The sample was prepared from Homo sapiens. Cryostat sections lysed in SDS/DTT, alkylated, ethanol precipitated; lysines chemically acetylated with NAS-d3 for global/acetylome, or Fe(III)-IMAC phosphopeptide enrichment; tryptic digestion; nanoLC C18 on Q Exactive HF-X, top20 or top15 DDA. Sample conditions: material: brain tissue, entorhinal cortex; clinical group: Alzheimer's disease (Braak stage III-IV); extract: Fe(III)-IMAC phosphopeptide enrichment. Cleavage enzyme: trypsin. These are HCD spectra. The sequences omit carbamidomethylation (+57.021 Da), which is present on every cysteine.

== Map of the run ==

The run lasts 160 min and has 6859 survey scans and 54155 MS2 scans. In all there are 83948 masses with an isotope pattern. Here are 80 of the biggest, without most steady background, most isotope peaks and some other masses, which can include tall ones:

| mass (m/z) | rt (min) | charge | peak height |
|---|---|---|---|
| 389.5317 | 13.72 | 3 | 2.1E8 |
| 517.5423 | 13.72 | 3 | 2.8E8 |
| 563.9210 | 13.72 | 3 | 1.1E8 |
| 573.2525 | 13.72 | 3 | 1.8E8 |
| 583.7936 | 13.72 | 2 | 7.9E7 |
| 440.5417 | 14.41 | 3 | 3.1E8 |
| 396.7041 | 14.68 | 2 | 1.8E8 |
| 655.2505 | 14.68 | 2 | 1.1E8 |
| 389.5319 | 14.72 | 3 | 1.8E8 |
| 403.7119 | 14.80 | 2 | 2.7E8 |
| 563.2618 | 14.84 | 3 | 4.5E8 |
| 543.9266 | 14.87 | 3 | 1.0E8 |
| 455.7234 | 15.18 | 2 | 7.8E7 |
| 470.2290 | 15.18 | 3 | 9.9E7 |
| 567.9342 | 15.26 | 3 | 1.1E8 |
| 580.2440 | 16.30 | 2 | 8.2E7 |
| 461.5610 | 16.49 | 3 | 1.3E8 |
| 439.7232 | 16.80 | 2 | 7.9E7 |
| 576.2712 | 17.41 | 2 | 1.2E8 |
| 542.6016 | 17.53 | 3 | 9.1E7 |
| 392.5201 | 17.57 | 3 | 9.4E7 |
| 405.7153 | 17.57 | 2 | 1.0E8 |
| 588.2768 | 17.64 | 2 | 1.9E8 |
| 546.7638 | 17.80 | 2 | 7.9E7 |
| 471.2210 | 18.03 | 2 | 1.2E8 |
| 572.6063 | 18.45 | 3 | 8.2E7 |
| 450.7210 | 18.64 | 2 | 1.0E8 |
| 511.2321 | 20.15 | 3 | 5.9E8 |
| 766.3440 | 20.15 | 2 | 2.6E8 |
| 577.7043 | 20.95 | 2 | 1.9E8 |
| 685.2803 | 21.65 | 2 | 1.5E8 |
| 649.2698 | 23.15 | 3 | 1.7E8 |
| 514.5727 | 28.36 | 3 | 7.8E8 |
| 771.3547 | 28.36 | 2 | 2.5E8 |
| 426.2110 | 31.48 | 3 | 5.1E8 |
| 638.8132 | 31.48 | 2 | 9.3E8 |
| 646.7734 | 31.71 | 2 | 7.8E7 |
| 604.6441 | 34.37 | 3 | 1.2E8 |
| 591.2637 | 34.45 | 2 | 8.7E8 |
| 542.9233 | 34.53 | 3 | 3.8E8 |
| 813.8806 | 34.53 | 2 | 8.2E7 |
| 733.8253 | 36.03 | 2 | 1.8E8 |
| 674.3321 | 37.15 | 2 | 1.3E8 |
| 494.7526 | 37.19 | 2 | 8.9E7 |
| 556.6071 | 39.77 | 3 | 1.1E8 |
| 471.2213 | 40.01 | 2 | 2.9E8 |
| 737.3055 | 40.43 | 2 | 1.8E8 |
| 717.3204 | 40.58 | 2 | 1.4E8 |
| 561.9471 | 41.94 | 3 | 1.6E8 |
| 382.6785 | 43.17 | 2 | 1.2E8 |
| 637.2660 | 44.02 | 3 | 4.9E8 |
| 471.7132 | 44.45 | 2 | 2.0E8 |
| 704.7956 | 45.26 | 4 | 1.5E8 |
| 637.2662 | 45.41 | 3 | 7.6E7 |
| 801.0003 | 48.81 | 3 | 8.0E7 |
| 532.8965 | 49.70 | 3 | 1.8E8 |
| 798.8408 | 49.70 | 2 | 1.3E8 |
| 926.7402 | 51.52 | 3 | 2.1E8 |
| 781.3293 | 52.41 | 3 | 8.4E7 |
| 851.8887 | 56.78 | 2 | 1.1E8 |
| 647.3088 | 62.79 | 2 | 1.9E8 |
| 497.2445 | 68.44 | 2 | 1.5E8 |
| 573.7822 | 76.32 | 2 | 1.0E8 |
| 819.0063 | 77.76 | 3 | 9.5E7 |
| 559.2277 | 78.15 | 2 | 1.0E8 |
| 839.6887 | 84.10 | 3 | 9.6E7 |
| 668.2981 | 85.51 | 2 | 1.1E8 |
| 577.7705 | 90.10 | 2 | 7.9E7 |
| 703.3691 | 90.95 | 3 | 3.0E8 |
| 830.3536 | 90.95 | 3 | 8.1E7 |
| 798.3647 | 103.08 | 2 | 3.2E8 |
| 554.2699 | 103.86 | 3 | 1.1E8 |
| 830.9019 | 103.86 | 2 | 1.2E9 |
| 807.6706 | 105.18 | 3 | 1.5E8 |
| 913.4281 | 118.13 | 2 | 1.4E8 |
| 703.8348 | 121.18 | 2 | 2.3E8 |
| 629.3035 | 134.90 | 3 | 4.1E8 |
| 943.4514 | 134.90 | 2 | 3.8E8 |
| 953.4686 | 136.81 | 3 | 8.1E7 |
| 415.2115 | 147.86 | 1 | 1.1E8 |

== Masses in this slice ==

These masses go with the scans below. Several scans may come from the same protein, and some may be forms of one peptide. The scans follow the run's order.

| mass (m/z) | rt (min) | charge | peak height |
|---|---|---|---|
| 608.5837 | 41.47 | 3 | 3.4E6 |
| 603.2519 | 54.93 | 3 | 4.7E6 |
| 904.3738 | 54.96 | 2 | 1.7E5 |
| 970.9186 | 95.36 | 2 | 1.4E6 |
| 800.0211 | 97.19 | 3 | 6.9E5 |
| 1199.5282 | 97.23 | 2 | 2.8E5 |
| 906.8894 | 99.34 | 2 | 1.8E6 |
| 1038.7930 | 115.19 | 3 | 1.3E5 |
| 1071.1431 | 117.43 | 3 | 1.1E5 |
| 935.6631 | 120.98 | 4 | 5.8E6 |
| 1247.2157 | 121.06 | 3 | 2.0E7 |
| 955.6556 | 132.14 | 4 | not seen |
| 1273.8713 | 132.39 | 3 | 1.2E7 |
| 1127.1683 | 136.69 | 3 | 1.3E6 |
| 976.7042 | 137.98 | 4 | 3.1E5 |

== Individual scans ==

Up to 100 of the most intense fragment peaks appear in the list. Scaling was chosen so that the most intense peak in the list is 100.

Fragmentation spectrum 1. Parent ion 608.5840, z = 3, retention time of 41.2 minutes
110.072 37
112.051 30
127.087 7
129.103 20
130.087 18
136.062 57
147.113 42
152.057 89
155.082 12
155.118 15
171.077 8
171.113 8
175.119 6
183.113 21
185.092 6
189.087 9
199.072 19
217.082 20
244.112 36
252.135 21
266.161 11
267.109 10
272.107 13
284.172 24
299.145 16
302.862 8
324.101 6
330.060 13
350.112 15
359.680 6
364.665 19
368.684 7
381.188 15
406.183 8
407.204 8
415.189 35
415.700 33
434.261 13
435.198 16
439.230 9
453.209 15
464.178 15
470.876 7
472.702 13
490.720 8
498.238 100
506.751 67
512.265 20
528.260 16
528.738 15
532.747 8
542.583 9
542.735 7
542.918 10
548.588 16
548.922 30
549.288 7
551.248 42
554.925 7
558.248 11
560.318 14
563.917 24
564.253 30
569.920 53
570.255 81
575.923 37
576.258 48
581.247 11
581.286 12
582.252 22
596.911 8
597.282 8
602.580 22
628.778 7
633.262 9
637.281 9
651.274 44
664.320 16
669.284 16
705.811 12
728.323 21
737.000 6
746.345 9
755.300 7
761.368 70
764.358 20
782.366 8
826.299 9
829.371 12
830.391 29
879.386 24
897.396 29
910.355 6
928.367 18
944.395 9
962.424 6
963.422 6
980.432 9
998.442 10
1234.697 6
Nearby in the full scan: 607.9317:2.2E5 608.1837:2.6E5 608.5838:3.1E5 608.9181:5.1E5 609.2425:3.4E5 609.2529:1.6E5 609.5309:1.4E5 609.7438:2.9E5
Peak assignments: 147.11 [y1 +K], 284.17 [y2 +H], 528.26 [y4 +PM(ox)], 826.30 [y6 +MS(ph)], 464.18 [y7(2+) +T], 217.08 [b2 +ES], 453.21 [b4 +VH], 582.25 [b5 +E], 669.28 [b6 +S], 782.37 [b7 +I], 897.40 [b8 +D], 998.44 [b9 +T], 129.10 [y1-H2O], 130.09 [y1-NH3], 266.16 [y2-H2O], 597.28 [y5-H3PO4], 299.15 [y5-H3PO4(2+)], 728.32 [y6-H3PO4], 364.67 [y6-H3PO4(2+)], 829.37 [y7-H3PO4], 415.19 [y7-H3PO4(2+)], 944.40 [y8-H3PO4], 472.70 [y8-H3PO4(2+)], 637.28 [y11-H3PO4(2+)], 705.81 [y12-H3PO4(2+)], 199.07 [b2-H2O], 435.20 [b4-H2O], 651.27 [b6-H2O], 764.36 [b7-H2O], 879.39 [b8-H2O], 980.43 [b9-H2O], 490.72 [b9-H2O(2+)], 189.09 [a2], 575.92 [p-H3PO4(3+)], 602.58 [p-H2O(3+)], 110.07 [imm(H)], 576.26 [p-H3PO4(3+) iso1]
Peptide: ESVHESIDTMS(ph)PM(ox)HK
How sure: 75%
Other possibilities: ESVHESIDTM(ox)S(ph)PMHK 25%
Source protein: Microtubule-associated protein 2 (MAP2, P11137)

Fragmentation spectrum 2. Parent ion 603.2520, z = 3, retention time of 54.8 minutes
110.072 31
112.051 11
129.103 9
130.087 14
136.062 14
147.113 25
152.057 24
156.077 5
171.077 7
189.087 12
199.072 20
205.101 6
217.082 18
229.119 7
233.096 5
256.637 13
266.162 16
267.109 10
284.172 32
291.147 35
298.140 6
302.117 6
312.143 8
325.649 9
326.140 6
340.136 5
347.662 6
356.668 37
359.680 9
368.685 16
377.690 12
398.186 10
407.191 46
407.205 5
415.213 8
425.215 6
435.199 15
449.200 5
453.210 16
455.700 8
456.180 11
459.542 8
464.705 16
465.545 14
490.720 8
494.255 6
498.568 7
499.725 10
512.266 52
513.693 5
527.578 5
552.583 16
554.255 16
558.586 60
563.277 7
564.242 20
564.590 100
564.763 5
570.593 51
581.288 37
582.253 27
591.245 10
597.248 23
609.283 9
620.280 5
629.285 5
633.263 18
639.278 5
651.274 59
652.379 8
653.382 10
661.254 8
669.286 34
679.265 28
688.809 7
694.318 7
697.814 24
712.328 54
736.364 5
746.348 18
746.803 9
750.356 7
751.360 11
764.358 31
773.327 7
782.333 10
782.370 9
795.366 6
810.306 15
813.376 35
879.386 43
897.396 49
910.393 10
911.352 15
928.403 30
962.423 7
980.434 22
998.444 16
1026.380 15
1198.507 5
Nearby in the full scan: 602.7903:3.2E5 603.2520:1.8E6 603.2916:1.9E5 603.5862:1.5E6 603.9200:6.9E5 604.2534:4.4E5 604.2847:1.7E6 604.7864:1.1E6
Peak assignments: 147.11 [y1 +K], 284.17 [y2 +H], 415.21 [y3 +M], 512.27 [y4 +P], 256.64 [y4(2+)], 679.27 [y5 +S(ph)], 340.14 [y5(2+)], 810.31 [y6 +M], 911.35 [y7 +T], 456.18 [y7(2+)], 1026.38 [y8 +D], 513.69 [y8(2+)], 746.80 [y12(2+)], 217.08 [b2 +ES], 453.21 [b4 +VH], 582.25 [b5 +E], 669.29 [b6 +S], 782.37 [b7 +I], 897.40 [b8 +D], 449.20 [b8(2+)], 998.44 [b9 +T], 499.73 [b9(2+)], 129.10 [y1-H2O], 130.09 [y1-NH3], 266.16 [y2-H2O], 398.19 [y3-NH3], 494.26 [y4-H2O], 581.29 [y5-H3PO4], 661.25 [y5-H2O], 291.15 [y5-H3PO4(2+)], 712.33 [y6-H3PO4], 356.67 [y6-H3PO4(2+)], 813.38 [y7-H3PO4], 407.19 [y7-H3PO4(2+)], 928.40 [y8-H3PO4], 464.71 [y8-H3PO4(2+)], 564.76 [y10-H3PO4(2+)], 629.29 [y11-H3PO4(2+)], 697.81 [y12-H3PO4(2+)], 199.07 [b2-H2O], 298.14 [b3-H2O], 435.20 [b4-H2O], 564.24 [b5-H2O], 651.27 [b6-H2O], 326.14 [b6-H2O(2+)], 764.36 [b7-H2O], 879.39 [b8-H2O], 980.43 [b9-H2O], 490.72 [b9-H2O(2+)], 1198.51 [b11-H3PO4], 782.33 [b14-H3PO4(2+)], 189.09 [a2], 425.22 [a4], 554.26 [a5], 570.59 [p-H3PO4(3+)], 597.25 [p-H2O(3+)], 205.10 [int TM-CO], 229.12 [int ID], 233.10 [int TM], 267.11 [int HE], 110.07 [imm(H)]
Peptide: ESVHESIDTMS(ph)PMHK
How sure: 99%
Source protein: Microtubule-associated protein 2 (MAP2, P11137)

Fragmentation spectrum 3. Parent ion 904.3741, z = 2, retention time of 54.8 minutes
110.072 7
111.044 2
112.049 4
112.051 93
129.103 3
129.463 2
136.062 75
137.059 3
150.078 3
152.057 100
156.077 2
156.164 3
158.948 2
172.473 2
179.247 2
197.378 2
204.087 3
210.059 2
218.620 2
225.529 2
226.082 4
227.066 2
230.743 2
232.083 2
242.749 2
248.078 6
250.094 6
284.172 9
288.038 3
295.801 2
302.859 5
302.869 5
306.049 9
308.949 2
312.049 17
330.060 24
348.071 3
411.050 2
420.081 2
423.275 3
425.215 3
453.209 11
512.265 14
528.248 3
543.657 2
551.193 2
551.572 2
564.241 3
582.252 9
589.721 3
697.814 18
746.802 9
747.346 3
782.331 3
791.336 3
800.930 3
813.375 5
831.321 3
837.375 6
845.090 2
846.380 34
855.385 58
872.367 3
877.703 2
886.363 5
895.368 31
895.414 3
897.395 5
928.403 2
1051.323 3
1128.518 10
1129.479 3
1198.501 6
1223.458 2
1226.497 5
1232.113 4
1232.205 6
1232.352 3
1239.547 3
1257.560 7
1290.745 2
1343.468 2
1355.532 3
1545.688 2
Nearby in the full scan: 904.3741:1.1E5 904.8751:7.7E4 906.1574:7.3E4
The same neutral mass as scan 2, at another charge and at about the same time. The peaks in common include that scan's b4, b5, b8, y2, y4 and y12(2+).
Peak assignments: 284.17 [y2 +HK], 512.27 [y4 +PM], 1226.50 [y10], 1355.53 [y11 +E], 746.80 [y12(2+) +H], 453.21 [b4], 582.25 [b5 +E], 897.40 [b8 +SID], 1129.48 [b10 +TM], 831.32 [b14(2+)], 129.10 [y1-H2O], 813.38 [y7-H3PO4], 928.40 [y8-H3PO4], 1128.52 [y10-H3PO4], 1257.56 [y11-H3PO4], 697.81 [y12-H3PO4(2+)], 747.35 [y13-H3PO4(2+)], 564.24 [b5-H2O], 1198.50 [b11-H3PO4], 782.33 [b14-H3PO4(2+)], 425.22 [a4], 855.39 [p-H3PO4(2+)], 895.37 [p-H2O(2+)], 110.07 [imm(H)]
Peptide: ESVHESIDTMS(ph)PMHK
How sure: 95%
Source protein: Microtubule-associated protein 2 (MAP2, P11137)

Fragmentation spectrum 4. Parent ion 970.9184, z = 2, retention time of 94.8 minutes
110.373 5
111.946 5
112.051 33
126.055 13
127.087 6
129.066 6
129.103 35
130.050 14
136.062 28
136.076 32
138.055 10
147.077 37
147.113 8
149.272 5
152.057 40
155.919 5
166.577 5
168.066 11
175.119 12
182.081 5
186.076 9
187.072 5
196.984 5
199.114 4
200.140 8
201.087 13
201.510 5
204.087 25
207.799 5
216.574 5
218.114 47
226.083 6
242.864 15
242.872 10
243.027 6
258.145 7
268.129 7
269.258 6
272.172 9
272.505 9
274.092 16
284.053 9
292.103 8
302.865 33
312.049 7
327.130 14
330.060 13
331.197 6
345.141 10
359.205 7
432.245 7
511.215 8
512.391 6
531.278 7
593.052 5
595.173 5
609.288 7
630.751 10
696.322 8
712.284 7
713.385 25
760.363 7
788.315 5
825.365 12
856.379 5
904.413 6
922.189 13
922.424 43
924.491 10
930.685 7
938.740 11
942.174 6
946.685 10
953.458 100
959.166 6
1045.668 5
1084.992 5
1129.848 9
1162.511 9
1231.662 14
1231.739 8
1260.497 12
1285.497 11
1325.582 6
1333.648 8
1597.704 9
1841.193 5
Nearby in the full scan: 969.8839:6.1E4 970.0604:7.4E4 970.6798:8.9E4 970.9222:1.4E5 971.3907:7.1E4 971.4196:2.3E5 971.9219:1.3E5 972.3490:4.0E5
Peak assignments: 147.08 [y1 +Q], 218.11 [y2 +A], 331.20 [y3 +L], 432.25 [y4 +T], 345.14 [b3 +ESQ], 922.42 [b9], 129.07 [y1-H2O], 130.05 [y1-NH3], 201.09 [y2-NH3], 327.13 [b3-H2O], 511.22 [b5-H2O], 904.41 [b9-H2O], 1162.51 [b12-NH3], 136.08 [imm(Y)]
Peptide: ESQPSPPAQEAGYS(ph)TLAQ
How sure: 65%
Other possibilities: ESQPS(ph)PPAQEAGYSTLAQ 20%
Source protein: Microtubule-associated protein 2 (MAP2, P11137)

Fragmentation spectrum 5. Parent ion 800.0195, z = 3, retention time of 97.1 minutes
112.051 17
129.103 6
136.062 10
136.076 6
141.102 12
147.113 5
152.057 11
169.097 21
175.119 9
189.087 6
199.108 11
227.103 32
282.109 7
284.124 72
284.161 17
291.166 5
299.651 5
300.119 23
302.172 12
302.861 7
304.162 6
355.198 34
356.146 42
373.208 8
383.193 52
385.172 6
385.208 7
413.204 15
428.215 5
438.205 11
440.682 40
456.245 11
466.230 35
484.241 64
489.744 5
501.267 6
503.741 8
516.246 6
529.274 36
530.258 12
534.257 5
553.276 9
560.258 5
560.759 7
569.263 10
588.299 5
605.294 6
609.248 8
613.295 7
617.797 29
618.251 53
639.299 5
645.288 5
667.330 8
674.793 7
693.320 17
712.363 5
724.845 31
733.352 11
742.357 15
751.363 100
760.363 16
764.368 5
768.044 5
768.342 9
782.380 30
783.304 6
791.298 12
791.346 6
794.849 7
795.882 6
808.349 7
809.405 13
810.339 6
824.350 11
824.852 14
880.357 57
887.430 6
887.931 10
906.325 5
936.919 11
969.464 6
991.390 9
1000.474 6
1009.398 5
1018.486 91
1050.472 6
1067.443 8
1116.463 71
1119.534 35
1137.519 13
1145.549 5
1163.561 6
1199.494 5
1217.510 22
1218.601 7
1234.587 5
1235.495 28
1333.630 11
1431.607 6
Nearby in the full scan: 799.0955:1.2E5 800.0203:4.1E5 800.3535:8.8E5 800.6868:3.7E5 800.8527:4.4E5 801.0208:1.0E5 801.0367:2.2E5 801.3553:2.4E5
Peak assignments: 175.12 [y1 +R], 304.16 [y2 +E], 529.27 [y4 +PQ], 783.30 [y6 +SS(ph)], 880.36 [y7 +P], 440.68 [y7(2+)], 1009.40 [y8 +E], 1235.50 [y10 +PE], 618.25 [y10(2+)], 674.79 [y11(2+) +L], 824.35 [y14(2+) +PSD], 189.09 [b2 +ST], 302.17 [b3 +L], 373.21 [b4 +A], 501.27 [b5 +Q], 588.30 [b6 +S], 751.36 [b7 +Y], 1050.47 [b10 +PSD], 1163.56 [b11 +L], 299.65 [y5-H3PO4(2+)], 782.38 [y7-H3PO4], 991.39 [y8-H2O], 1137.52 [y10-H3PO4], 569.26 [y10-H3PO4(2+)], 609.25 [y10-H2O(2+)], 284.16 [b3-H2O], 355.20 [b4-H2O], 484.24 [b5-NH3], 733.35 [b7-H2O], 1145.55 [b11-H2O], 282.11 [int PSD-H2O], 300.12 [int PSD], 356.15 [int PEE], 413.20 [int PSDL], 639.30 [int PSDLPE], 136.08 [imm(Y)], 824.85 [y14(2+) iso1]
Peptide: STLAQSYPSDLPEEPSS(ph)PQER
How sure: 90%
Other possibilities: STLAQSYPSDLPEEPS(ph)SPQER 10%
Source protein: Microtubule-associated protein 2 (MAP2, P11137)

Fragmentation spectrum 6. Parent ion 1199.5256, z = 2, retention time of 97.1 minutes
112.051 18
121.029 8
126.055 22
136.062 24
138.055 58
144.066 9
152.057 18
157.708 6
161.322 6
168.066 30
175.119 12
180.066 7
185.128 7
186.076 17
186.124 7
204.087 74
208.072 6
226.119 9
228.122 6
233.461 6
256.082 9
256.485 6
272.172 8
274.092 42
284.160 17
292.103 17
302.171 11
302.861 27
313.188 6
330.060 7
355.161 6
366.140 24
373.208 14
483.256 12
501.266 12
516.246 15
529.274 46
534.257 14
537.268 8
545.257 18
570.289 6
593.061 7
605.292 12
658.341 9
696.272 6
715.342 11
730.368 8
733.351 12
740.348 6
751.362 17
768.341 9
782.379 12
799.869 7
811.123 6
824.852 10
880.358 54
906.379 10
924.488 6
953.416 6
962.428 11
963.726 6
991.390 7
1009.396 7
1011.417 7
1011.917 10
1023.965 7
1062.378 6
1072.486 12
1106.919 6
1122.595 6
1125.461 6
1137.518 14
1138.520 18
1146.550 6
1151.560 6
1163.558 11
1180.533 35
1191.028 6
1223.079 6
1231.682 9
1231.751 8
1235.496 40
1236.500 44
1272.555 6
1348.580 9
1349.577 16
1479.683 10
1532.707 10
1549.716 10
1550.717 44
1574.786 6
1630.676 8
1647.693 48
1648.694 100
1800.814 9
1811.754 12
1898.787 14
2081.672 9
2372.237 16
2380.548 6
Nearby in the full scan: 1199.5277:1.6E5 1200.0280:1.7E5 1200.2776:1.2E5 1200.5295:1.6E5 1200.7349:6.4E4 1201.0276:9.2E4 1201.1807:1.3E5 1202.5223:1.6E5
The same neutral mass as scan 5, in a different charge state and at about the same time. Recurring here: that scan's b5, b7, b11, y1, y4, y7, y8 and y10.
Peak assignments: 175.12 [y1 +R], 529.27 [y4 +PQE], 696.27 [y5 +S(ph)], 880.36 [y7 +PS], 1009.40 [y8 +E], 1235.50 [y10 +PE], 1348.58 [y11 +L], 1647.69 [y14 +PSD], 302.17 [b3 +STL], 373.21 [b4 +A], 501.27 [b5 +Q], 751.36 [b7 +SY], 1163.56 [b11], 782.38 [y7-H3PO4], 991.39 [y8-H2O], 1137.52 [y10-H3PO4], 1549.72 [y14-H3PO4], 1630.68 [y14-NH3], 284.16 [b3-H2O], 483.26 [b5-H2O], 570.29 [b6-H2O], 733.35 [b7-H2O], 313.19 [int LAQ], 355.16 [int PQE], 1138.52 [y10-H3PO4 iso1], 1236.50 [y10 iso1]
Peptide: STLAQSYPSDLPEEPSS(ph)PQER
How sure: 98%
Source protein: Microtubule-associated protein 2 (MAP2, P11137)

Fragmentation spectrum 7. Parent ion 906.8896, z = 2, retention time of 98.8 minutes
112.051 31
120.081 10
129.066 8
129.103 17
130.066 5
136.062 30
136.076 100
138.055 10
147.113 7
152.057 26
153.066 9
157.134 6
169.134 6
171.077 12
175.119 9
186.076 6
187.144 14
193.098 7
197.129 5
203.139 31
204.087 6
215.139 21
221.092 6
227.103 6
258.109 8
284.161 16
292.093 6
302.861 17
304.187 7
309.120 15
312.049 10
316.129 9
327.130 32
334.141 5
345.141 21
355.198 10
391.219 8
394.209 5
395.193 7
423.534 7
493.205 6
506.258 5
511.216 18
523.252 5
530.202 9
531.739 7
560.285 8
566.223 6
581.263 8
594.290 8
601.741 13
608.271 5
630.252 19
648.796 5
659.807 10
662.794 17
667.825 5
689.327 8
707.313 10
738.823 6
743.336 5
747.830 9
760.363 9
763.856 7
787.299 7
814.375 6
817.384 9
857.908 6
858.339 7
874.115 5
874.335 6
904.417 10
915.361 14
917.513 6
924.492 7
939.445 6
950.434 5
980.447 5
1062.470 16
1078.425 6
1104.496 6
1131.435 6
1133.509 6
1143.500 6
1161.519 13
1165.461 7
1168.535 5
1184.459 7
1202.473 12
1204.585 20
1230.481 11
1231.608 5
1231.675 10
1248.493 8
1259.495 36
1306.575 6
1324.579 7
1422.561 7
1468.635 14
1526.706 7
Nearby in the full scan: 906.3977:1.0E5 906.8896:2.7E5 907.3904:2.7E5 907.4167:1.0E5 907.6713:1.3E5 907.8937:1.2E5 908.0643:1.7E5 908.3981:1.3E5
Peak assignments: 203.14 [y2 +LA], 304.19 [y3 +T], 391.22 [y4 +S], 939.45 [y9], 1204.59 [y12 +PPA], 1468.64 [y14 +PS(ph)], 345.14 [b3 +ESQ], 874.34 [b8], 1131.44 [b10 +QE], 1202.47 [b11 +A], 1259.50 [b12 +G], 1422.56 [b13 +Y], 327.13 [b3-H2O], 511.22 [b5-H3PO4], 608.27 [b6-H3PO4], 904.42 [b9-H3PO4], 1104.50 [b11-H3PO4], 1184.46 [b11-H2O], 1161.52 [b12-H3PO4], 1324.58 [b13-H3PO4], 857.91 [p-H3PO4(2+)], 258.11 [int EAG], 394.21 [int PPAQ], 523.25 [int PPAQE], 530.20 [int PS(ph)PPA], 594.29 [int PPAQEA], 136.08 [imm(Y)]
Peptide: ESQPS(ph)PPAQEAGYSTLA
How sure: 98%
Source protein: Microtubule-associated protein 2 (MAP2, P11137)

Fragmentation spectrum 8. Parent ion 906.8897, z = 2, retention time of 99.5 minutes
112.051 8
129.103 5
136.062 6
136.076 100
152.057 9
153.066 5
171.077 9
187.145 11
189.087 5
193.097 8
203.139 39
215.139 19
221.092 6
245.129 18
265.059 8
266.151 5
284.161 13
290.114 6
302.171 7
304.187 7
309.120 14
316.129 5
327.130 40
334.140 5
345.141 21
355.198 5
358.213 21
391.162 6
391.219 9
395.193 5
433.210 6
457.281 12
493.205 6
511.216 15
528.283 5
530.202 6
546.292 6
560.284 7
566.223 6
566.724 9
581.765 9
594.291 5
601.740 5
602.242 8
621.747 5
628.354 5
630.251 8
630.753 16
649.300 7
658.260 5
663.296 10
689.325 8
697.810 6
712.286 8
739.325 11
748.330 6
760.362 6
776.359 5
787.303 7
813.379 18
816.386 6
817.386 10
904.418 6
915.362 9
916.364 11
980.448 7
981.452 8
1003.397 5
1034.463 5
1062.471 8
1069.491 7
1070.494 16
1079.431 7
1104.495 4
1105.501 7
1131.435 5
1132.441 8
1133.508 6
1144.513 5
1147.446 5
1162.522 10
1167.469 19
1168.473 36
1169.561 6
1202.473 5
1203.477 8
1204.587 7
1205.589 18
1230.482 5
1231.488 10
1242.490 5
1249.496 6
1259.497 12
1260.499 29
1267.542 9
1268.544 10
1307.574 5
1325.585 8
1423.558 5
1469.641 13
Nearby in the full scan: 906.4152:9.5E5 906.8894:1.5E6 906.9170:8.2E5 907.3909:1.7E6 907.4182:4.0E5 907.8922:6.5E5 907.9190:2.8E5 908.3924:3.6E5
Same precursor as scan 7. Recurring here: that scan's b3, b10, b11, b12, y2, y3, y4 and y12.
Peak assignments: 203.14 [y2 +LA], 304.19 [y3 +T], 391.22 [y4 +S], 1204.59 [y12], 345.14 [b3 +ESQ], 1131.44 [b10], 1202.47 [b11 +A], 1259.50 [b12 +G], 327.13 [b3-H2O], 511.22 [b5-H3PO4], 776.36 [b8-H3PO4], 904.42 [b9-H3PO4], 1104.50 [b11-H3PO4], 189.09 [a2], 266.15 [int PPA], 284.16 [int STL-H2O], 302.17 [int STL], 530.20 [int PS(ph)PPA], 594.29 [int PPAQEA], 658.26 [int PS(ph)PPAQ], 136.08 [imm(Y)]
Peptide: ESQPS(ph)PPAQEAGYSTLA
How sure: 98%
Source protein: Microtubule-associated protein 2 (MAP2, P11137)

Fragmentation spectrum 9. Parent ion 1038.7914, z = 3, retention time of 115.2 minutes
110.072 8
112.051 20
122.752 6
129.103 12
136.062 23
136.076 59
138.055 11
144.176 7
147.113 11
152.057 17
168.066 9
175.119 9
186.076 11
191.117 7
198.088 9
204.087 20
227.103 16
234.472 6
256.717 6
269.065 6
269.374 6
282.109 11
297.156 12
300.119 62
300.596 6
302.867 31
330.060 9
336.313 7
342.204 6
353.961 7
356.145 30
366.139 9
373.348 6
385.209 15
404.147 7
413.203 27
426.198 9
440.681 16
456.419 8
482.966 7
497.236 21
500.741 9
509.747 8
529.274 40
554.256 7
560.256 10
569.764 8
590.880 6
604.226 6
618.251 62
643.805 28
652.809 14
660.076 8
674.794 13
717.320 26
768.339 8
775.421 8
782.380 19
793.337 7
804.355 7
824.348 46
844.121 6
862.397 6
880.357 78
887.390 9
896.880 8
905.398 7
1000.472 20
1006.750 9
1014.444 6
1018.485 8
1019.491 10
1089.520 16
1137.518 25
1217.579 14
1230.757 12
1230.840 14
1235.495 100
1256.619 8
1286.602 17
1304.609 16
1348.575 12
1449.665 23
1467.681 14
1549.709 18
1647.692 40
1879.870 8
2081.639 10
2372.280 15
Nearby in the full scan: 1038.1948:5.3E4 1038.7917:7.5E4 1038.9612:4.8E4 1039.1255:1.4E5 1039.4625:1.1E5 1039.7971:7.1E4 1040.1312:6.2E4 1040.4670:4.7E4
Compared with scan 5, the neutral mass is about 716.32 Da heavier. The peaks in common include scan 5's y1, y4, y7, y7(2+), y10, y10(2+), y11(2+) and y14(2+). Moved by the same mass: that scan's b2 to 905.40 (b9 here), b3 to 1018.49 (b10 here), b4 to 1089.52 (b11 here), b5 to 1217.58 (b12 here), b6 to 1304.61 (b13 here).
Peak assignments: 175.12 [y1 +R], 529.27 [y4 +PQE], 880.36 [y7 +PSS(ph)], 440.68 [y7(2+)], 1235.50 [y10 +PEE], 618.25 [y10(2+)], 1348.58 [y11 +L], 674.79 [y11(2+)], 1647.69 [y14 +PSD], 824.35 [y14(2+)], 297.16 [b3 +PAQ], 426.20 [b4 +E], 497.24 [b5 +A], 554.26 [b6 +G], 717.32 [b7 +Y], 804.36 [b8 +S], 905.40 [b9 +T], 1018.49 [b10 +L], 1089.52 [b11 +A], 1217.58 [b12 +Q], 1304.61 [b13 +S], 1467.68 [b14 +Y], 1879.87 [b18], 782.38 [y7-H3PO4], 1137.52 [y10-H3PO4], 1549.71 [y14-H3PO4], 896.88 [y15-H2O(2+)], 887.39 [b9-H2O], 1000.47 [b10-H2O], 1286.60 [b13-H2O], 1449.67 [b14-H2O], 227.10 [int PE], 282.11 [int PSD-H2O], 300.12 [int PSD], 356.15 [int PEE], 413.20 [int PSDL], 136.08 [imm(Y)]
Peptide: PAQEAGYSTLAQSYPSDLPEEPSS(ph)PQER
How sure: 85%
Other possibilities: PAQEAGYSTLAQSYPSDLPEEPS(ph)SPQER 10%
Source protein: Microtubule-associated protein 2 (MAP2, P11137)

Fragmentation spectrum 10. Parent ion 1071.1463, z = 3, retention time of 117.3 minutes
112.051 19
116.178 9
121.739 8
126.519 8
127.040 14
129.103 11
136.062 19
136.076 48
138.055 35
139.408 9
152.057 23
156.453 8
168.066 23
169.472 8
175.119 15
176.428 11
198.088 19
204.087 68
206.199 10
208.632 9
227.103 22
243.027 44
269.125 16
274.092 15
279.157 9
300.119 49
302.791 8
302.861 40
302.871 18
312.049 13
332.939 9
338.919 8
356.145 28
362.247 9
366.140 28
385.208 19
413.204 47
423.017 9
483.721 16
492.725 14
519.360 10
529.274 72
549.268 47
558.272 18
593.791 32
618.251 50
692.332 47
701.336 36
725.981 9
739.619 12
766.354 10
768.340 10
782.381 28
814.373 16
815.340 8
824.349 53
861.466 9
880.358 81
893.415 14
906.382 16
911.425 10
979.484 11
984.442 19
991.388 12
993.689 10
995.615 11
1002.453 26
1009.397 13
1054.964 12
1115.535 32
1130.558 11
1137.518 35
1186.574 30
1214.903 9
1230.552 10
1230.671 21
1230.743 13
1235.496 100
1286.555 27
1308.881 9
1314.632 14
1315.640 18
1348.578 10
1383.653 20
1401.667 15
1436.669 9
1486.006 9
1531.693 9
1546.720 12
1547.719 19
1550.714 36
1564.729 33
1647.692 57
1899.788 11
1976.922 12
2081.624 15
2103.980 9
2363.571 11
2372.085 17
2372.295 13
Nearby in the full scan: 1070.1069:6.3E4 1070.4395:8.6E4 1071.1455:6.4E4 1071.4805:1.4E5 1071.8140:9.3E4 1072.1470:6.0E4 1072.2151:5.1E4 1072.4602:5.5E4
Against scan 9, the neutral mass is about 97.06 Da heavier. The peaks in common include that scan's y1, y4, y7, y10, y10(2+), y11, y14 and y14(2+). Moved by the same mass: scan 9's b7 to 814.37 (b8 here), b9 to 1002.45 (b10 here), b10 to 1115.54 (b11 here), b11 to 1186.57 (b12 here), b12 to 1314.63 (b13 here).
Peak assignments: 175.12 [y1 +R], 529.27 [y4 +PQE], 880.36 [y7 +PSS(ph)], 1009.40 [y8 +E], 1235.50 [y10 +PE], 618.25 [y10(2+)], 1348.58 [y11 +L], 1647.69 [y14 +PSD], 824.35 [y14(2+)], 814.37 [b8], 1002.45 [b10 +ST], 1115.54 [b11 +L], 1186.57 [b12 +A], 1314.63 [b13 +Q], 1401.67 [b14 +S], 1564.73 [b15 +Y], 1976.92 [b19], 782.38 [y7-H3PO4], 911.43 [y8-H3PO4], 991.39 [y8-H2O], 1137.52 [y10-H3PO4], 815.34 [y14-H2O(2+)], 984.44 [b10-H2O], 1383.65 [b14-H2O], 1546.72 [b15-H2O], 300.12 [int PSD], 356.15 [int PEE], 413.20 [int PSDL], 136.08 [imm(Y)], 1315.64 [b13 iso1], 1547.72 [b15-H2O iso1]
Peptide: PPAQEAGYSTLAQSYPSDLPEEPSS(ph)PQER
How sure: 75%
Other possibilities: PPAQEAGYSTLAQSYPSDLPEEPS(ph)SPQER 10%
Source protein: Microtubule-associated protein 2 (MAP2, P11137)

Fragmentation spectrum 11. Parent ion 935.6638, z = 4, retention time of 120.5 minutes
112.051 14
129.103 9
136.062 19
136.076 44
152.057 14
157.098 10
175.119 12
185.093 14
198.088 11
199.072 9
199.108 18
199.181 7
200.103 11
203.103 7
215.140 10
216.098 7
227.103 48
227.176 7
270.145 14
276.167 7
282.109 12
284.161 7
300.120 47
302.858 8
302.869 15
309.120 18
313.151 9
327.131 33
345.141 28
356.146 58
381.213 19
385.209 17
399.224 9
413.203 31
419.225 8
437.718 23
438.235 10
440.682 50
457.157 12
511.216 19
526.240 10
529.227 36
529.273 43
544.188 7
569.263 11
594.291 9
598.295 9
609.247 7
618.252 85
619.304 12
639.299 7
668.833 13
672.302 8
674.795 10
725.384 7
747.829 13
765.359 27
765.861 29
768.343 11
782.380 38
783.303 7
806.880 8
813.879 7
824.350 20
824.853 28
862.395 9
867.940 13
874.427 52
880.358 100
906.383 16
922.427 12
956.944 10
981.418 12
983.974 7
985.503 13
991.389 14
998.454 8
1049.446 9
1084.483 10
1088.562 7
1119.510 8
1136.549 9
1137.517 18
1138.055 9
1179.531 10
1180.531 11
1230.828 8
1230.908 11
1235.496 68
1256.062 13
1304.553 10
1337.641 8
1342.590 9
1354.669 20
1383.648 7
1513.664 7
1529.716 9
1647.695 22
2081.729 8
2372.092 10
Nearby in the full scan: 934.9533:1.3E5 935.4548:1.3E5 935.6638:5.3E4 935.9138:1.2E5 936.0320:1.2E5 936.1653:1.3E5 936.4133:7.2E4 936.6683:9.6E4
Relative to scan 9, the neutral mass is about 625.27 Da heavier. The peaks in common include that scan's y4, y7, y7(2+), y10, y10(2+), y11(2+), y14 and y14(2+). Moved by the same mass: scan 9's b3 to 922.43 (b9 here), b6 to 1179.53 (b12 here), b7 to 1342.59 (b13 here).
Peak assignments: 175.12 [y1 +R], 529.27 [y4 +PQE], 783.30 [y6 +SS(ph)], 880.36 [y7 +P], 440.68 [y7(2+)], 1235.50 [y10 +PEE], 618.25 [y10(2+)], 674.80 [y11(2+) +L], 1647.70 [y14 +PSD], 824.35 [y14(2+)], 345.14 [b3 +ESQ], 529.23 [b5 +PS], 922.43 [b9], 1179.53 [b12 +EAG], 1342.59 [b13 +Y], 598.30 [y5-H3PO4], 782.38 [y7-H3PO4], 991.39 [y8-H2O], 1137.52 [y10-H3PO4], 569.26 [y10-H3PO4(2+)], 199.07 [b2-H2O], 327.13 [b3-H2O], 511.22 [b5-H2O], 609.25 [b6-NH3], 157.10 [int PS-CO], 185.09 [int PS], 198.09 [int SQ-H2O], 199.11 [int PE-CO], 200.10 [int AQ], 215.14 [int TL], 216.10 [int SQ], 227.10 [int PE], 282.11 [int PSD-H2O], 300.12 [int PSD], 313.15 [int SQP], 356.15 [int PEE], 413.20 [int PSDL], 594.29 [int PPAQEA], 639.30 [int PSDLPE], 136.08 [imm(Y)], 824.85 [y14(2+) iso1], 1180.53 [b12 iso1]
Peptide: ESQPSPPAQEAGYSTLAQSYPSDLPEEPSS(ph)PQER
How sure: 85%
Source protein: Microtubule-associated protein 2 (MAP2, P11137)

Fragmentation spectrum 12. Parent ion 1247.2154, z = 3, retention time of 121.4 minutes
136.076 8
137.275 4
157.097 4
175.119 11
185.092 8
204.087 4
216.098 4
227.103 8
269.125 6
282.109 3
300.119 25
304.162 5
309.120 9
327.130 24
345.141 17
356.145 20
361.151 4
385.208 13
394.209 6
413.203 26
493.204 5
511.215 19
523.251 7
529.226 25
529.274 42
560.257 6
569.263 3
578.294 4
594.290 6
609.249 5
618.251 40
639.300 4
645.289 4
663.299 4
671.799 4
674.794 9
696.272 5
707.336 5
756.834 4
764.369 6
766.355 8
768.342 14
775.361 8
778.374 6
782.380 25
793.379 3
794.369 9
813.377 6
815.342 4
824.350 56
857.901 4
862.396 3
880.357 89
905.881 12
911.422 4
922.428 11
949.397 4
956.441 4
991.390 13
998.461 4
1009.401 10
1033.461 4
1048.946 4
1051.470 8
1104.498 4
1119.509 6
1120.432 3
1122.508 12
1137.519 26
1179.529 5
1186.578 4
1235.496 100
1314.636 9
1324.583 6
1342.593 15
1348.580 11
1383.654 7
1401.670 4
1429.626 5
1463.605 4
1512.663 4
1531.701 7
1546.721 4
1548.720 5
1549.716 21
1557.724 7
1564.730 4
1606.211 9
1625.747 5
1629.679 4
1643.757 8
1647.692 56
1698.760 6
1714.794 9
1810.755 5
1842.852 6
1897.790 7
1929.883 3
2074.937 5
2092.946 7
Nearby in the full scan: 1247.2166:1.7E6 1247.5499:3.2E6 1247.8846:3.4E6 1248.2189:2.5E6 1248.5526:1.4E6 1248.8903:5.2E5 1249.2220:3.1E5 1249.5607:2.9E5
The same neutral mass as scan 11, at another charge. Shared peaks include scan 11's y1, y4, y7, y10, y10(2+), y11(2+), y14 and y14(2+).
Peak assignments: 175.12 [y1 +R], 304.16 [y2 +E], 529.27 [y4 +PQ], 696.27 [y5 +S(ph)], 880.36 [y7 +PS], 1009.40 [y8 +E], 1235.50 [y10 +PE], 618.25 [y10(2+)], 1348.58 [y11 +L], 674.79 [y11(2+)], 1463.61 [y12 +D], 1647.69 [y14 +PS], 824.35 [y14(2+)], 1810.76 [y15 +Y], 905.88 [y15(2+)], 1897.79 [y16 +S], 949.40 [y16(2+)], 1048.95 [y18(2+) +AQ], 1606.21 [y29(2+)], 345.14 [b3 +ESQ], 529.23 [b5 +PS], 794.37 [b8 +PPA], 922.43 [b9 +Q], 1051.47 [b10 +E], 1122.51 [b11 +A], 1179.53 [b12 +G], 1342.59 [b13 +Y], 1429.63 [b14 +S], 1643.76 [b16 +TL], 1714.79 [b17 +A], 1842.85 [b18 +Q], 1929.88 [b19 +S], 2092.95 [b20 +Y], 782.38 [y7-H3PO4], 911.42 [y8-H3PO4], 991.39 [y8-H2O], 1120.43 [y9-H2O], 1137.52 [y10-H3PO4], 569.26 [y10-H3PO4(2+)], 1549.72 [y14-H3PO4], 1629.68 [y14-H2O], 775.36 [y14-H3PO4(2+)], 815.34 [y14-H2O(2+)], 327.13 [b3-H2O], 511.22 [b5-H2O], 609.25 [b6-NH3], 1033.46 [b10-H2O], 1104.50 [b11-H2O], 1324.58 [b13-H2O], 1512.66 [b15-H2O], 1625.75 [b16-H2O], 2074.94 [b20-H2O], 157.10 [int PS-CO], 185.09 [int PS], 216.10 [int SQ], 227.10 [int PE], 282.11 [int PSD-H2O], 300.12 [int PSD], 356.15 [int PEE], 394.21 [int PPAQ], 413.20 [int PSDL], 523.25 [int PPAQE], 578.29 [int PSPPAQ], 594.29 [int PPAQEA], 639.30 [int PSDLPE], 136.08 [imm(Y)]
Peptide: ESQPSPPAQEAGYSTLAQSYPSDLPEEPSS(ph)PQER
How sure: 98%
Source protein: Microtubule-associated protein 2 (MAP2, P11137)

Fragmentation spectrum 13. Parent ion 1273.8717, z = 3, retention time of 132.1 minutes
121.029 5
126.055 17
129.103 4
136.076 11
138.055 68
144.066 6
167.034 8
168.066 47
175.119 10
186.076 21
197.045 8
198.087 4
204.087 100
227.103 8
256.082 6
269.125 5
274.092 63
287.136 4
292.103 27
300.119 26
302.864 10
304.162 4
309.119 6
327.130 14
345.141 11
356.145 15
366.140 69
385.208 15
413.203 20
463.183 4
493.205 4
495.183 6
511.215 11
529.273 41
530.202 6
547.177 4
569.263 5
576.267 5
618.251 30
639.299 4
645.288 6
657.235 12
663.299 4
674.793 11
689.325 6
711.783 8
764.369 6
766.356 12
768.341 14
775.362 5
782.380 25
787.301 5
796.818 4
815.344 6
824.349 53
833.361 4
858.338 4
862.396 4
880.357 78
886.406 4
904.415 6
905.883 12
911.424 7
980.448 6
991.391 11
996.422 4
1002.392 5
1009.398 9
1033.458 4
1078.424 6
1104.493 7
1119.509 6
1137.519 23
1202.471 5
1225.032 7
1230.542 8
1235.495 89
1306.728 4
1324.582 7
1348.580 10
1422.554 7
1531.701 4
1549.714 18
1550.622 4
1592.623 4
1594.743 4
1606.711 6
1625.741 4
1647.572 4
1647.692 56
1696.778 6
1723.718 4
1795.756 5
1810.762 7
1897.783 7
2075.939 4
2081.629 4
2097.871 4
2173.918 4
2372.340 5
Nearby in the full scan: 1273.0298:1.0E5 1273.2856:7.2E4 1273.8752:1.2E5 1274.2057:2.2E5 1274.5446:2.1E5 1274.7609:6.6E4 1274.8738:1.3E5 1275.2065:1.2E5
Against scan 11, this peptide measures about 79.97 Da heavier. Recurring here: that scan's y1, y4, y7, y10, y10(2+), y11(2+), y14 and y14(2+). Shifted by that mass: that scan's b9 to 1002.39, b13 to 1422.55.
Peak assignments: 175.12 [y1 +R], 304.16 [y2 +E], 529.27 [y4 +PQ], 880.36 [y7 +PSS(ph)], 1009.40 [y8 +E], 1235.50 [y10 +PE], 618.25 [y10(2+)], 1348.58 [y11 +L], 674.79 [y11(2+)], 1647.69 [y14 +PSD], 824.35 [y14(2+)], 1810.76 [y15 +Y], 905.88 [y15(2+)], 1897.78 [y16 +S], 345.14 [b3 +ESQ], 1002.39 [b9], 1202.47 [b11 +EA], 1422.55 [b13 +GY], 1723.72 [b16 +STL], 287.14 [y2-NH3], 782.38 [y7-H3PO4], 911.42 [y8-H3PO4], 991.39 [y8-H2O], 1137.52 [y10-H3PO4], 569.26 [y10-H3PO4(2+)], 1549.71 [y14-H3PO4], 775.36 [y14-H3PO4(2+)], 815.34 [y14-H2O(2+)], 327.13 [b3-H2O], 511.22 [b5-H3PO4], 904.42 [b9-H3PO4], 1033.46 [b10-H3PO4], 1104.49 [b11-H3PO4], 1324.58 [b13-H3PO4], 1592.62 [b15-H2O], 1625.74 [b16-H3PO4], 1696.78 [b17-H3PO4], 227.10 [int PE], 300.12 [int PSD], 356.15 [int PEE], 413.20 [int PSDL], 463.18 [int YPSD], 530.20 [int PS(ph)PPA], 639.30 [int PSDLPE], 136.08 [imm(Y)]
Peptide: ESQPS(ph)PPAQEAGYSTLAQSYPSDLPEEPSS(ph)PQER
How sure: 80%
Other possibilities: ESQPS(ph)PPAQEAGYSTLAQSYPSDLPEEPS(ph)SPQER 15%
Source protein: Microtubule-associated protein 2 (MAP2, P11137)

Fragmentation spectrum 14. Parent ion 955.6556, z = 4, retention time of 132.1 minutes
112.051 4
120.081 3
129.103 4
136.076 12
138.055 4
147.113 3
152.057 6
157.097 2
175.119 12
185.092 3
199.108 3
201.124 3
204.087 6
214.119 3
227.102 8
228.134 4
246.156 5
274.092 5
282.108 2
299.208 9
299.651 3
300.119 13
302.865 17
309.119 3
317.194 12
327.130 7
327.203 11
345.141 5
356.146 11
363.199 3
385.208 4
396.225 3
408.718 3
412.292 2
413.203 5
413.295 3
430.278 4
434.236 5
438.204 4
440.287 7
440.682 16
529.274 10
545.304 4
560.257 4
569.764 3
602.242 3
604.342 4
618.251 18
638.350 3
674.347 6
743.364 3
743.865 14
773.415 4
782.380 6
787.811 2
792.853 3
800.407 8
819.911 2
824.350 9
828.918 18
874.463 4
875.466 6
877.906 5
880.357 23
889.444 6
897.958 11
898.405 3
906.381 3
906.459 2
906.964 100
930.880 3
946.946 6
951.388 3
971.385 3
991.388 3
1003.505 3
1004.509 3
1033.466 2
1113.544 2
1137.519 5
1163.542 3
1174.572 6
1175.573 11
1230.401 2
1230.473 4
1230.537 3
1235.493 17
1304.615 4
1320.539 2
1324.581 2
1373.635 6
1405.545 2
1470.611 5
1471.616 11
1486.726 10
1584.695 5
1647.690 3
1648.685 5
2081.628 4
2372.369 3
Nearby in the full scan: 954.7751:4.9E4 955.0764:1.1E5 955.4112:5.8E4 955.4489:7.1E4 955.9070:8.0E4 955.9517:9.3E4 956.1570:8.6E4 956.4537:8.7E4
Against scan 11, the neutral mass is about 79.97 Da heavier. Recurring here: that scan's y1, y4, y7, y7(2+), y10, y10(2+), y14 and y14(2+).
Peak assignments: 175.12 [y1 +R], 529.27 [y4 +PQE], 880.36 [y7 +PSS(ph)], 440.68 [y7(2+)], 1235.49 [y10 +PEE], 618.25 [y10(2+)], 1647.69 [y14], 824.35 [y14(2+)], 345.14 [b3 +ESQ], 299.65 [y5-H3PO4(2+)], 782.38 [y7-H3PO4], 991.39 [y8-H2O], 1137.52 [y10-H3PO4], 327.13 [b3-H2O], 1033.47 [b10-H3PO4], 1324.58 [b13-H3PO4], 1405.55 [b13-NH3], 282.11 [int PSD-H2O], 300.12 [int PSD], 356.15 [int PEE], 413.20 [int PSDL], 136.08 [imm(Y)], 1648.69 [y14 iso1]
Peptide: ESQPS(ph)PPAQEAGYSTLAQSYPSDLPEEPSS(ph)PQER
How sure: 65%
Other possibilities: ESQPSPPAQEAGYSTLAQS(ph)YPSDLPEEPSS(ph)PQER 5%; ESQPSPPAQEAGYS(ph)TLAQSYPSDLPEEPSS(ph)PQER 5%
Source protein: Microtubule-associated protein 2 (MAP2, P11137), if the peptide is right

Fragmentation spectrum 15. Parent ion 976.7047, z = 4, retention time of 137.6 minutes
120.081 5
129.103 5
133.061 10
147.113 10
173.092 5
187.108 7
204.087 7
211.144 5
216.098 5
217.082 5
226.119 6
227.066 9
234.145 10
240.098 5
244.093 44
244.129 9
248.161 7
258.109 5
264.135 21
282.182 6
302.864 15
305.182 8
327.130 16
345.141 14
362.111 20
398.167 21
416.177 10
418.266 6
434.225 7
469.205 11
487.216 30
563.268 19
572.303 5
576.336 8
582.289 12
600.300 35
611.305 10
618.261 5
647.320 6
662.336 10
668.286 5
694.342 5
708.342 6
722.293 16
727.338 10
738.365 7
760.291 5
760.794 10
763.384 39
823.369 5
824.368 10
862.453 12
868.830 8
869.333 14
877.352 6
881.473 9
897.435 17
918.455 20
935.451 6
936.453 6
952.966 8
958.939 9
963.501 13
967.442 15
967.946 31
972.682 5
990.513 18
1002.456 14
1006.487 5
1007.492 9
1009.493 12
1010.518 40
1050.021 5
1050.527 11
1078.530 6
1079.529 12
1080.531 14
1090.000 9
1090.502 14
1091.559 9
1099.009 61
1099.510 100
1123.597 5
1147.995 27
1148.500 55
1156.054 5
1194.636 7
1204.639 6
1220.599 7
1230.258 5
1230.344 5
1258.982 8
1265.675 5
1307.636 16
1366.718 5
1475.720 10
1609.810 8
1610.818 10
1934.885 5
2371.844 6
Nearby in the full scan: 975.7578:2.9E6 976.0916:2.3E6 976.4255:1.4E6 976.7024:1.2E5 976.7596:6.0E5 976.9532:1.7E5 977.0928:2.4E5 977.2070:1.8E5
Peak assignments: 147.11 [y1 +K], 234.15 [y2 +S], 305.18 [y3 +A], 434.23 [y4 +E], 563.27 [y5 +E], 662.34 [y6 +V], 763.38 [y7 +T], 862.45 [y8 +V], 963.50 [y9 +T], 1091.56 [y10 +Q], 1220.60 [y11 +E], 1307.64 [y12 +S], 1475.72 [y14 +PA], 738.37 [y14(2+)], 967.44 [y18(2+)], 1148.00 [y21(2+) +PPS(ph)], 244.09 [b2 +DQ], 345.14 [b3 +T], 416.18 [b4 +A], 487.22 [b5 +A], 600.30 [b6 +L], 881.47 [b9 +PLA], 1609.81 [b16], 129.10 [y1-H2O], 918.46 [y18-H3PO4(2+)], 958.94 [y18-NH3(2+)], 1099.01 [y21-H3PO4(2+)], 227.07 [b2-NH3], 327.13 [b3-H2O], 398.17 [b4-H2O], 469.21 [b5-H2O], 582.29 [b6-H2O], 216.10 [a2], 572.30 [a6], 173.09 [int TA], 211.14 [int LP], 217.08 [int SE], 226.12 [int TAA-H2O], 240.10 [int EQ-H2O], 244.13 [int TAA], 258.11 [int EQ], 282.18 [int ALP], 362.11 [int PPS(ph)], 611.31 [int PLAAEE], 967.95 [y18(2+) iso1], 1099.51 [y21-H3PO4(2+) iso1], 1148.50 [y21(2+) iso1], 1610.82 [b16 iso1]
Peptide: DQTAALPLAAEETANLPPS(ph)PPPS(ph)PASEQTVTVEEASK
How sure: 98%
Source protein: a variant or close relative of Microtubule-associated protein 2 (MAP2, P11137)

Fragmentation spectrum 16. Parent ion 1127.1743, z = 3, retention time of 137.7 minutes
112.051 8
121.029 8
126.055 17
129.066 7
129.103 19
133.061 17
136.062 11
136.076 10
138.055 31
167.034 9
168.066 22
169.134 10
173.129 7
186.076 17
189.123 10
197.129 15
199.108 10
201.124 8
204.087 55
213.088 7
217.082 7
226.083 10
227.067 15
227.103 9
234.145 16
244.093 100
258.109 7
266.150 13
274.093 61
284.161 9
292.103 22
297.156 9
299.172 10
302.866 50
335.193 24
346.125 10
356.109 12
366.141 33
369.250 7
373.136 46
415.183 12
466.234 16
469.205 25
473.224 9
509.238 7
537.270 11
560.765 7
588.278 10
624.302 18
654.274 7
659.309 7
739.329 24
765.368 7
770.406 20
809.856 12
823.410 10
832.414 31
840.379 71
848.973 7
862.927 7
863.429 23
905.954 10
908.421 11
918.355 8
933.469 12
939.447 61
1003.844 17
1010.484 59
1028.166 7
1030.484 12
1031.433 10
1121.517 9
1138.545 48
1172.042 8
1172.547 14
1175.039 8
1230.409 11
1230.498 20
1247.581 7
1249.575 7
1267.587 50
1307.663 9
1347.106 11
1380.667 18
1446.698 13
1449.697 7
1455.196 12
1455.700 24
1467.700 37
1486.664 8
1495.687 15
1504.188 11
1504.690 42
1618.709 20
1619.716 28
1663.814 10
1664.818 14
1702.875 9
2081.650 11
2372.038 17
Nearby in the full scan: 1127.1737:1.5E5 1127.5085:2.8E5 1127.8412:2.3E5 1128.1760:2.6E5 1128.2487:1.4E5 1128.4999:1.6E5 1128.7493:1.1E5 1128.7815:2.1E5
Peak assignments: 234.15 [y2 +SK], 335.19 [y3 +T], 466.23 [y4 +M], 537.27 [y5 +A], 624.30 [y6 +S], 739.33 [y7 +D], 840.38 [y8 +T], 939.45 [y9 +V], 1010.48 [y10 +A], 1138.55 [y11 +Q], 1267.59 [y12 +E], 1380.67 [y13 +L], 1467.70 [y14 +S], 1663.81 [y16 +PV], 832.41 [y16(2+)], 905.95 [y17(2+) +F], 1175.04 [y21(2+)], 1504.19 [y27(2+)], 244.09 [b2 +DQ], 373.14 [b3 +E], 918.36 [b8], 1031.43 [b9 +L], 129.10 [y1-H2O], 560.77 [y11-H2O(2+)], 1249.58 [y12-H2O], 1449.70 [y14-H2O], 823.41 [y16-H2O(2+)], 1455.20 [y27-H3PO4(2+)], 1495.69 [y27-NH3(2+)], 226.08 [b2-H2O], 227.07 [b2-NH3], 356.11 [b3-NH3], 654.27 [b6-H2O], 1618.71 [b14-H3PO4], 809.86 [b14-H3PO4(2+)], 1172.04 [b21-H3PO4(2+)], 169.13 [int PV-CO], 173.13 [int SL-CO], 197.13 [int PV], 199.11 [int PT], 201.12 [int SL], 217.08 [int TD], 227.10 [int EP], 258.11 [int QE], 266.15 [int PVS-H2O], 284.16 [int PVS], 299.17 [int QAV], 415.18 [int PTTD], 659.31 [int PTTDML], 1172.55 [b21-H3PO4(2+) iso1], 1455.70 [y27-H3PO4(2+) iso1], 1619.72 [b14-H3PO4 iso1], 1664.82 [y16 iso1]
Peptide: DQEPTTDMLKQDS(ph)FPVSLEQAVTDSAMTSK
How sure: 99%
Source protein: Microtubule-associated protein 2 (MAP2, P11137)

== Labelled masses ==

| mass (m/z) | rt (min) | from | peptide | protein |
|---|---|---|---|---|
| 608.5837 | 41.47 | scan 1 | ESVHESIDTMS(ph)PM(ox)HK (site uncertain) | MAP2 |
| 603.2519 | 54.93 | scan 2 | ESVHESIDTMS(ph)PMHK | MAP2 |
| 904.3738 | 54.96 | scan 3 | ESVHESIDTMS(ph)PMHK | MAP2 |
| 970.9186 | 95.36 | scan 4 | ESQPSPPAQEAGYS(ph)TLAQ (site uncertain) | MAP2 |
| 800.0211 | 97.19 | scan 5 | STLAQSYPSDLPEEPSS(ph)PQER (site uncertain) | MAP2 |
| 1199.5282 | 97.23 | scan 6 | STLAQSYPSDLPEEPSS(ph)PQER | MAP2 |
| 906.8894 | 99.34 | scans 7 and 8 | ESQPS(ph)PPAQEAGYSTLA | MAP2 |
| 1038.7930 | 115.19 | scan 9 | PAQEAGYSTLAQSYPSDLPEEPSS(ph)PQER (site uncertain) | MAP2 |
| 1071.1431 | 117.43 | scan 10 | PPAQEAGYSTLAQSYPSDLPEEPSS(ph)PQER (site uncertain) | MAP2 |
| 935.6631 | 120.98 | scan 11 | ESQPSPPAQEAGYSTLAQSYPSDLPEEPSS(ph)PQER | MAP2 |
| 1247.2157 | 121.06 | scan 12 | ESQPSPPAQEAGYSTLAQSYPSDLPEEPSS(ph)PQER | MAP2 |
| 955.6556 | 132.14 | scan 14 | ESQPS(ph)PPAQEAGYSTLAQSYPSDLPEEPSS(ph)PQER (uncertain) | MAP2, if the peptide is right |
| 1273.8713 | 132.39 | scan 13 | ESQPS(ph)PPAQEAGYSTLAQSYPSDLPEEPSS(ph)PQER (site uncertain) | MAP2 |
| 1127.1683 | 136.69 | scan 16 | DQEPTTDMLKQDS(ph)FPVSLEQAVTDSAMTSK | MAP2 |
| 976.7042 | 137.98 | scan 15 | DQTAALPLAAEETANLPPS(ph)PPPS(ph)PASEQTVTVEEASK | a variant or close relative of MAP2 |

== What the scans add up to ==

- Scans 1, 2, 3, 4, 5, 6, 7, 8, 9, 10, 11, 12, 13, 15 and 16: 9 peptides of Microtubule-associated protein 2 (MAP2, P11137) or of its close relatives. Scan 14 may belong here too.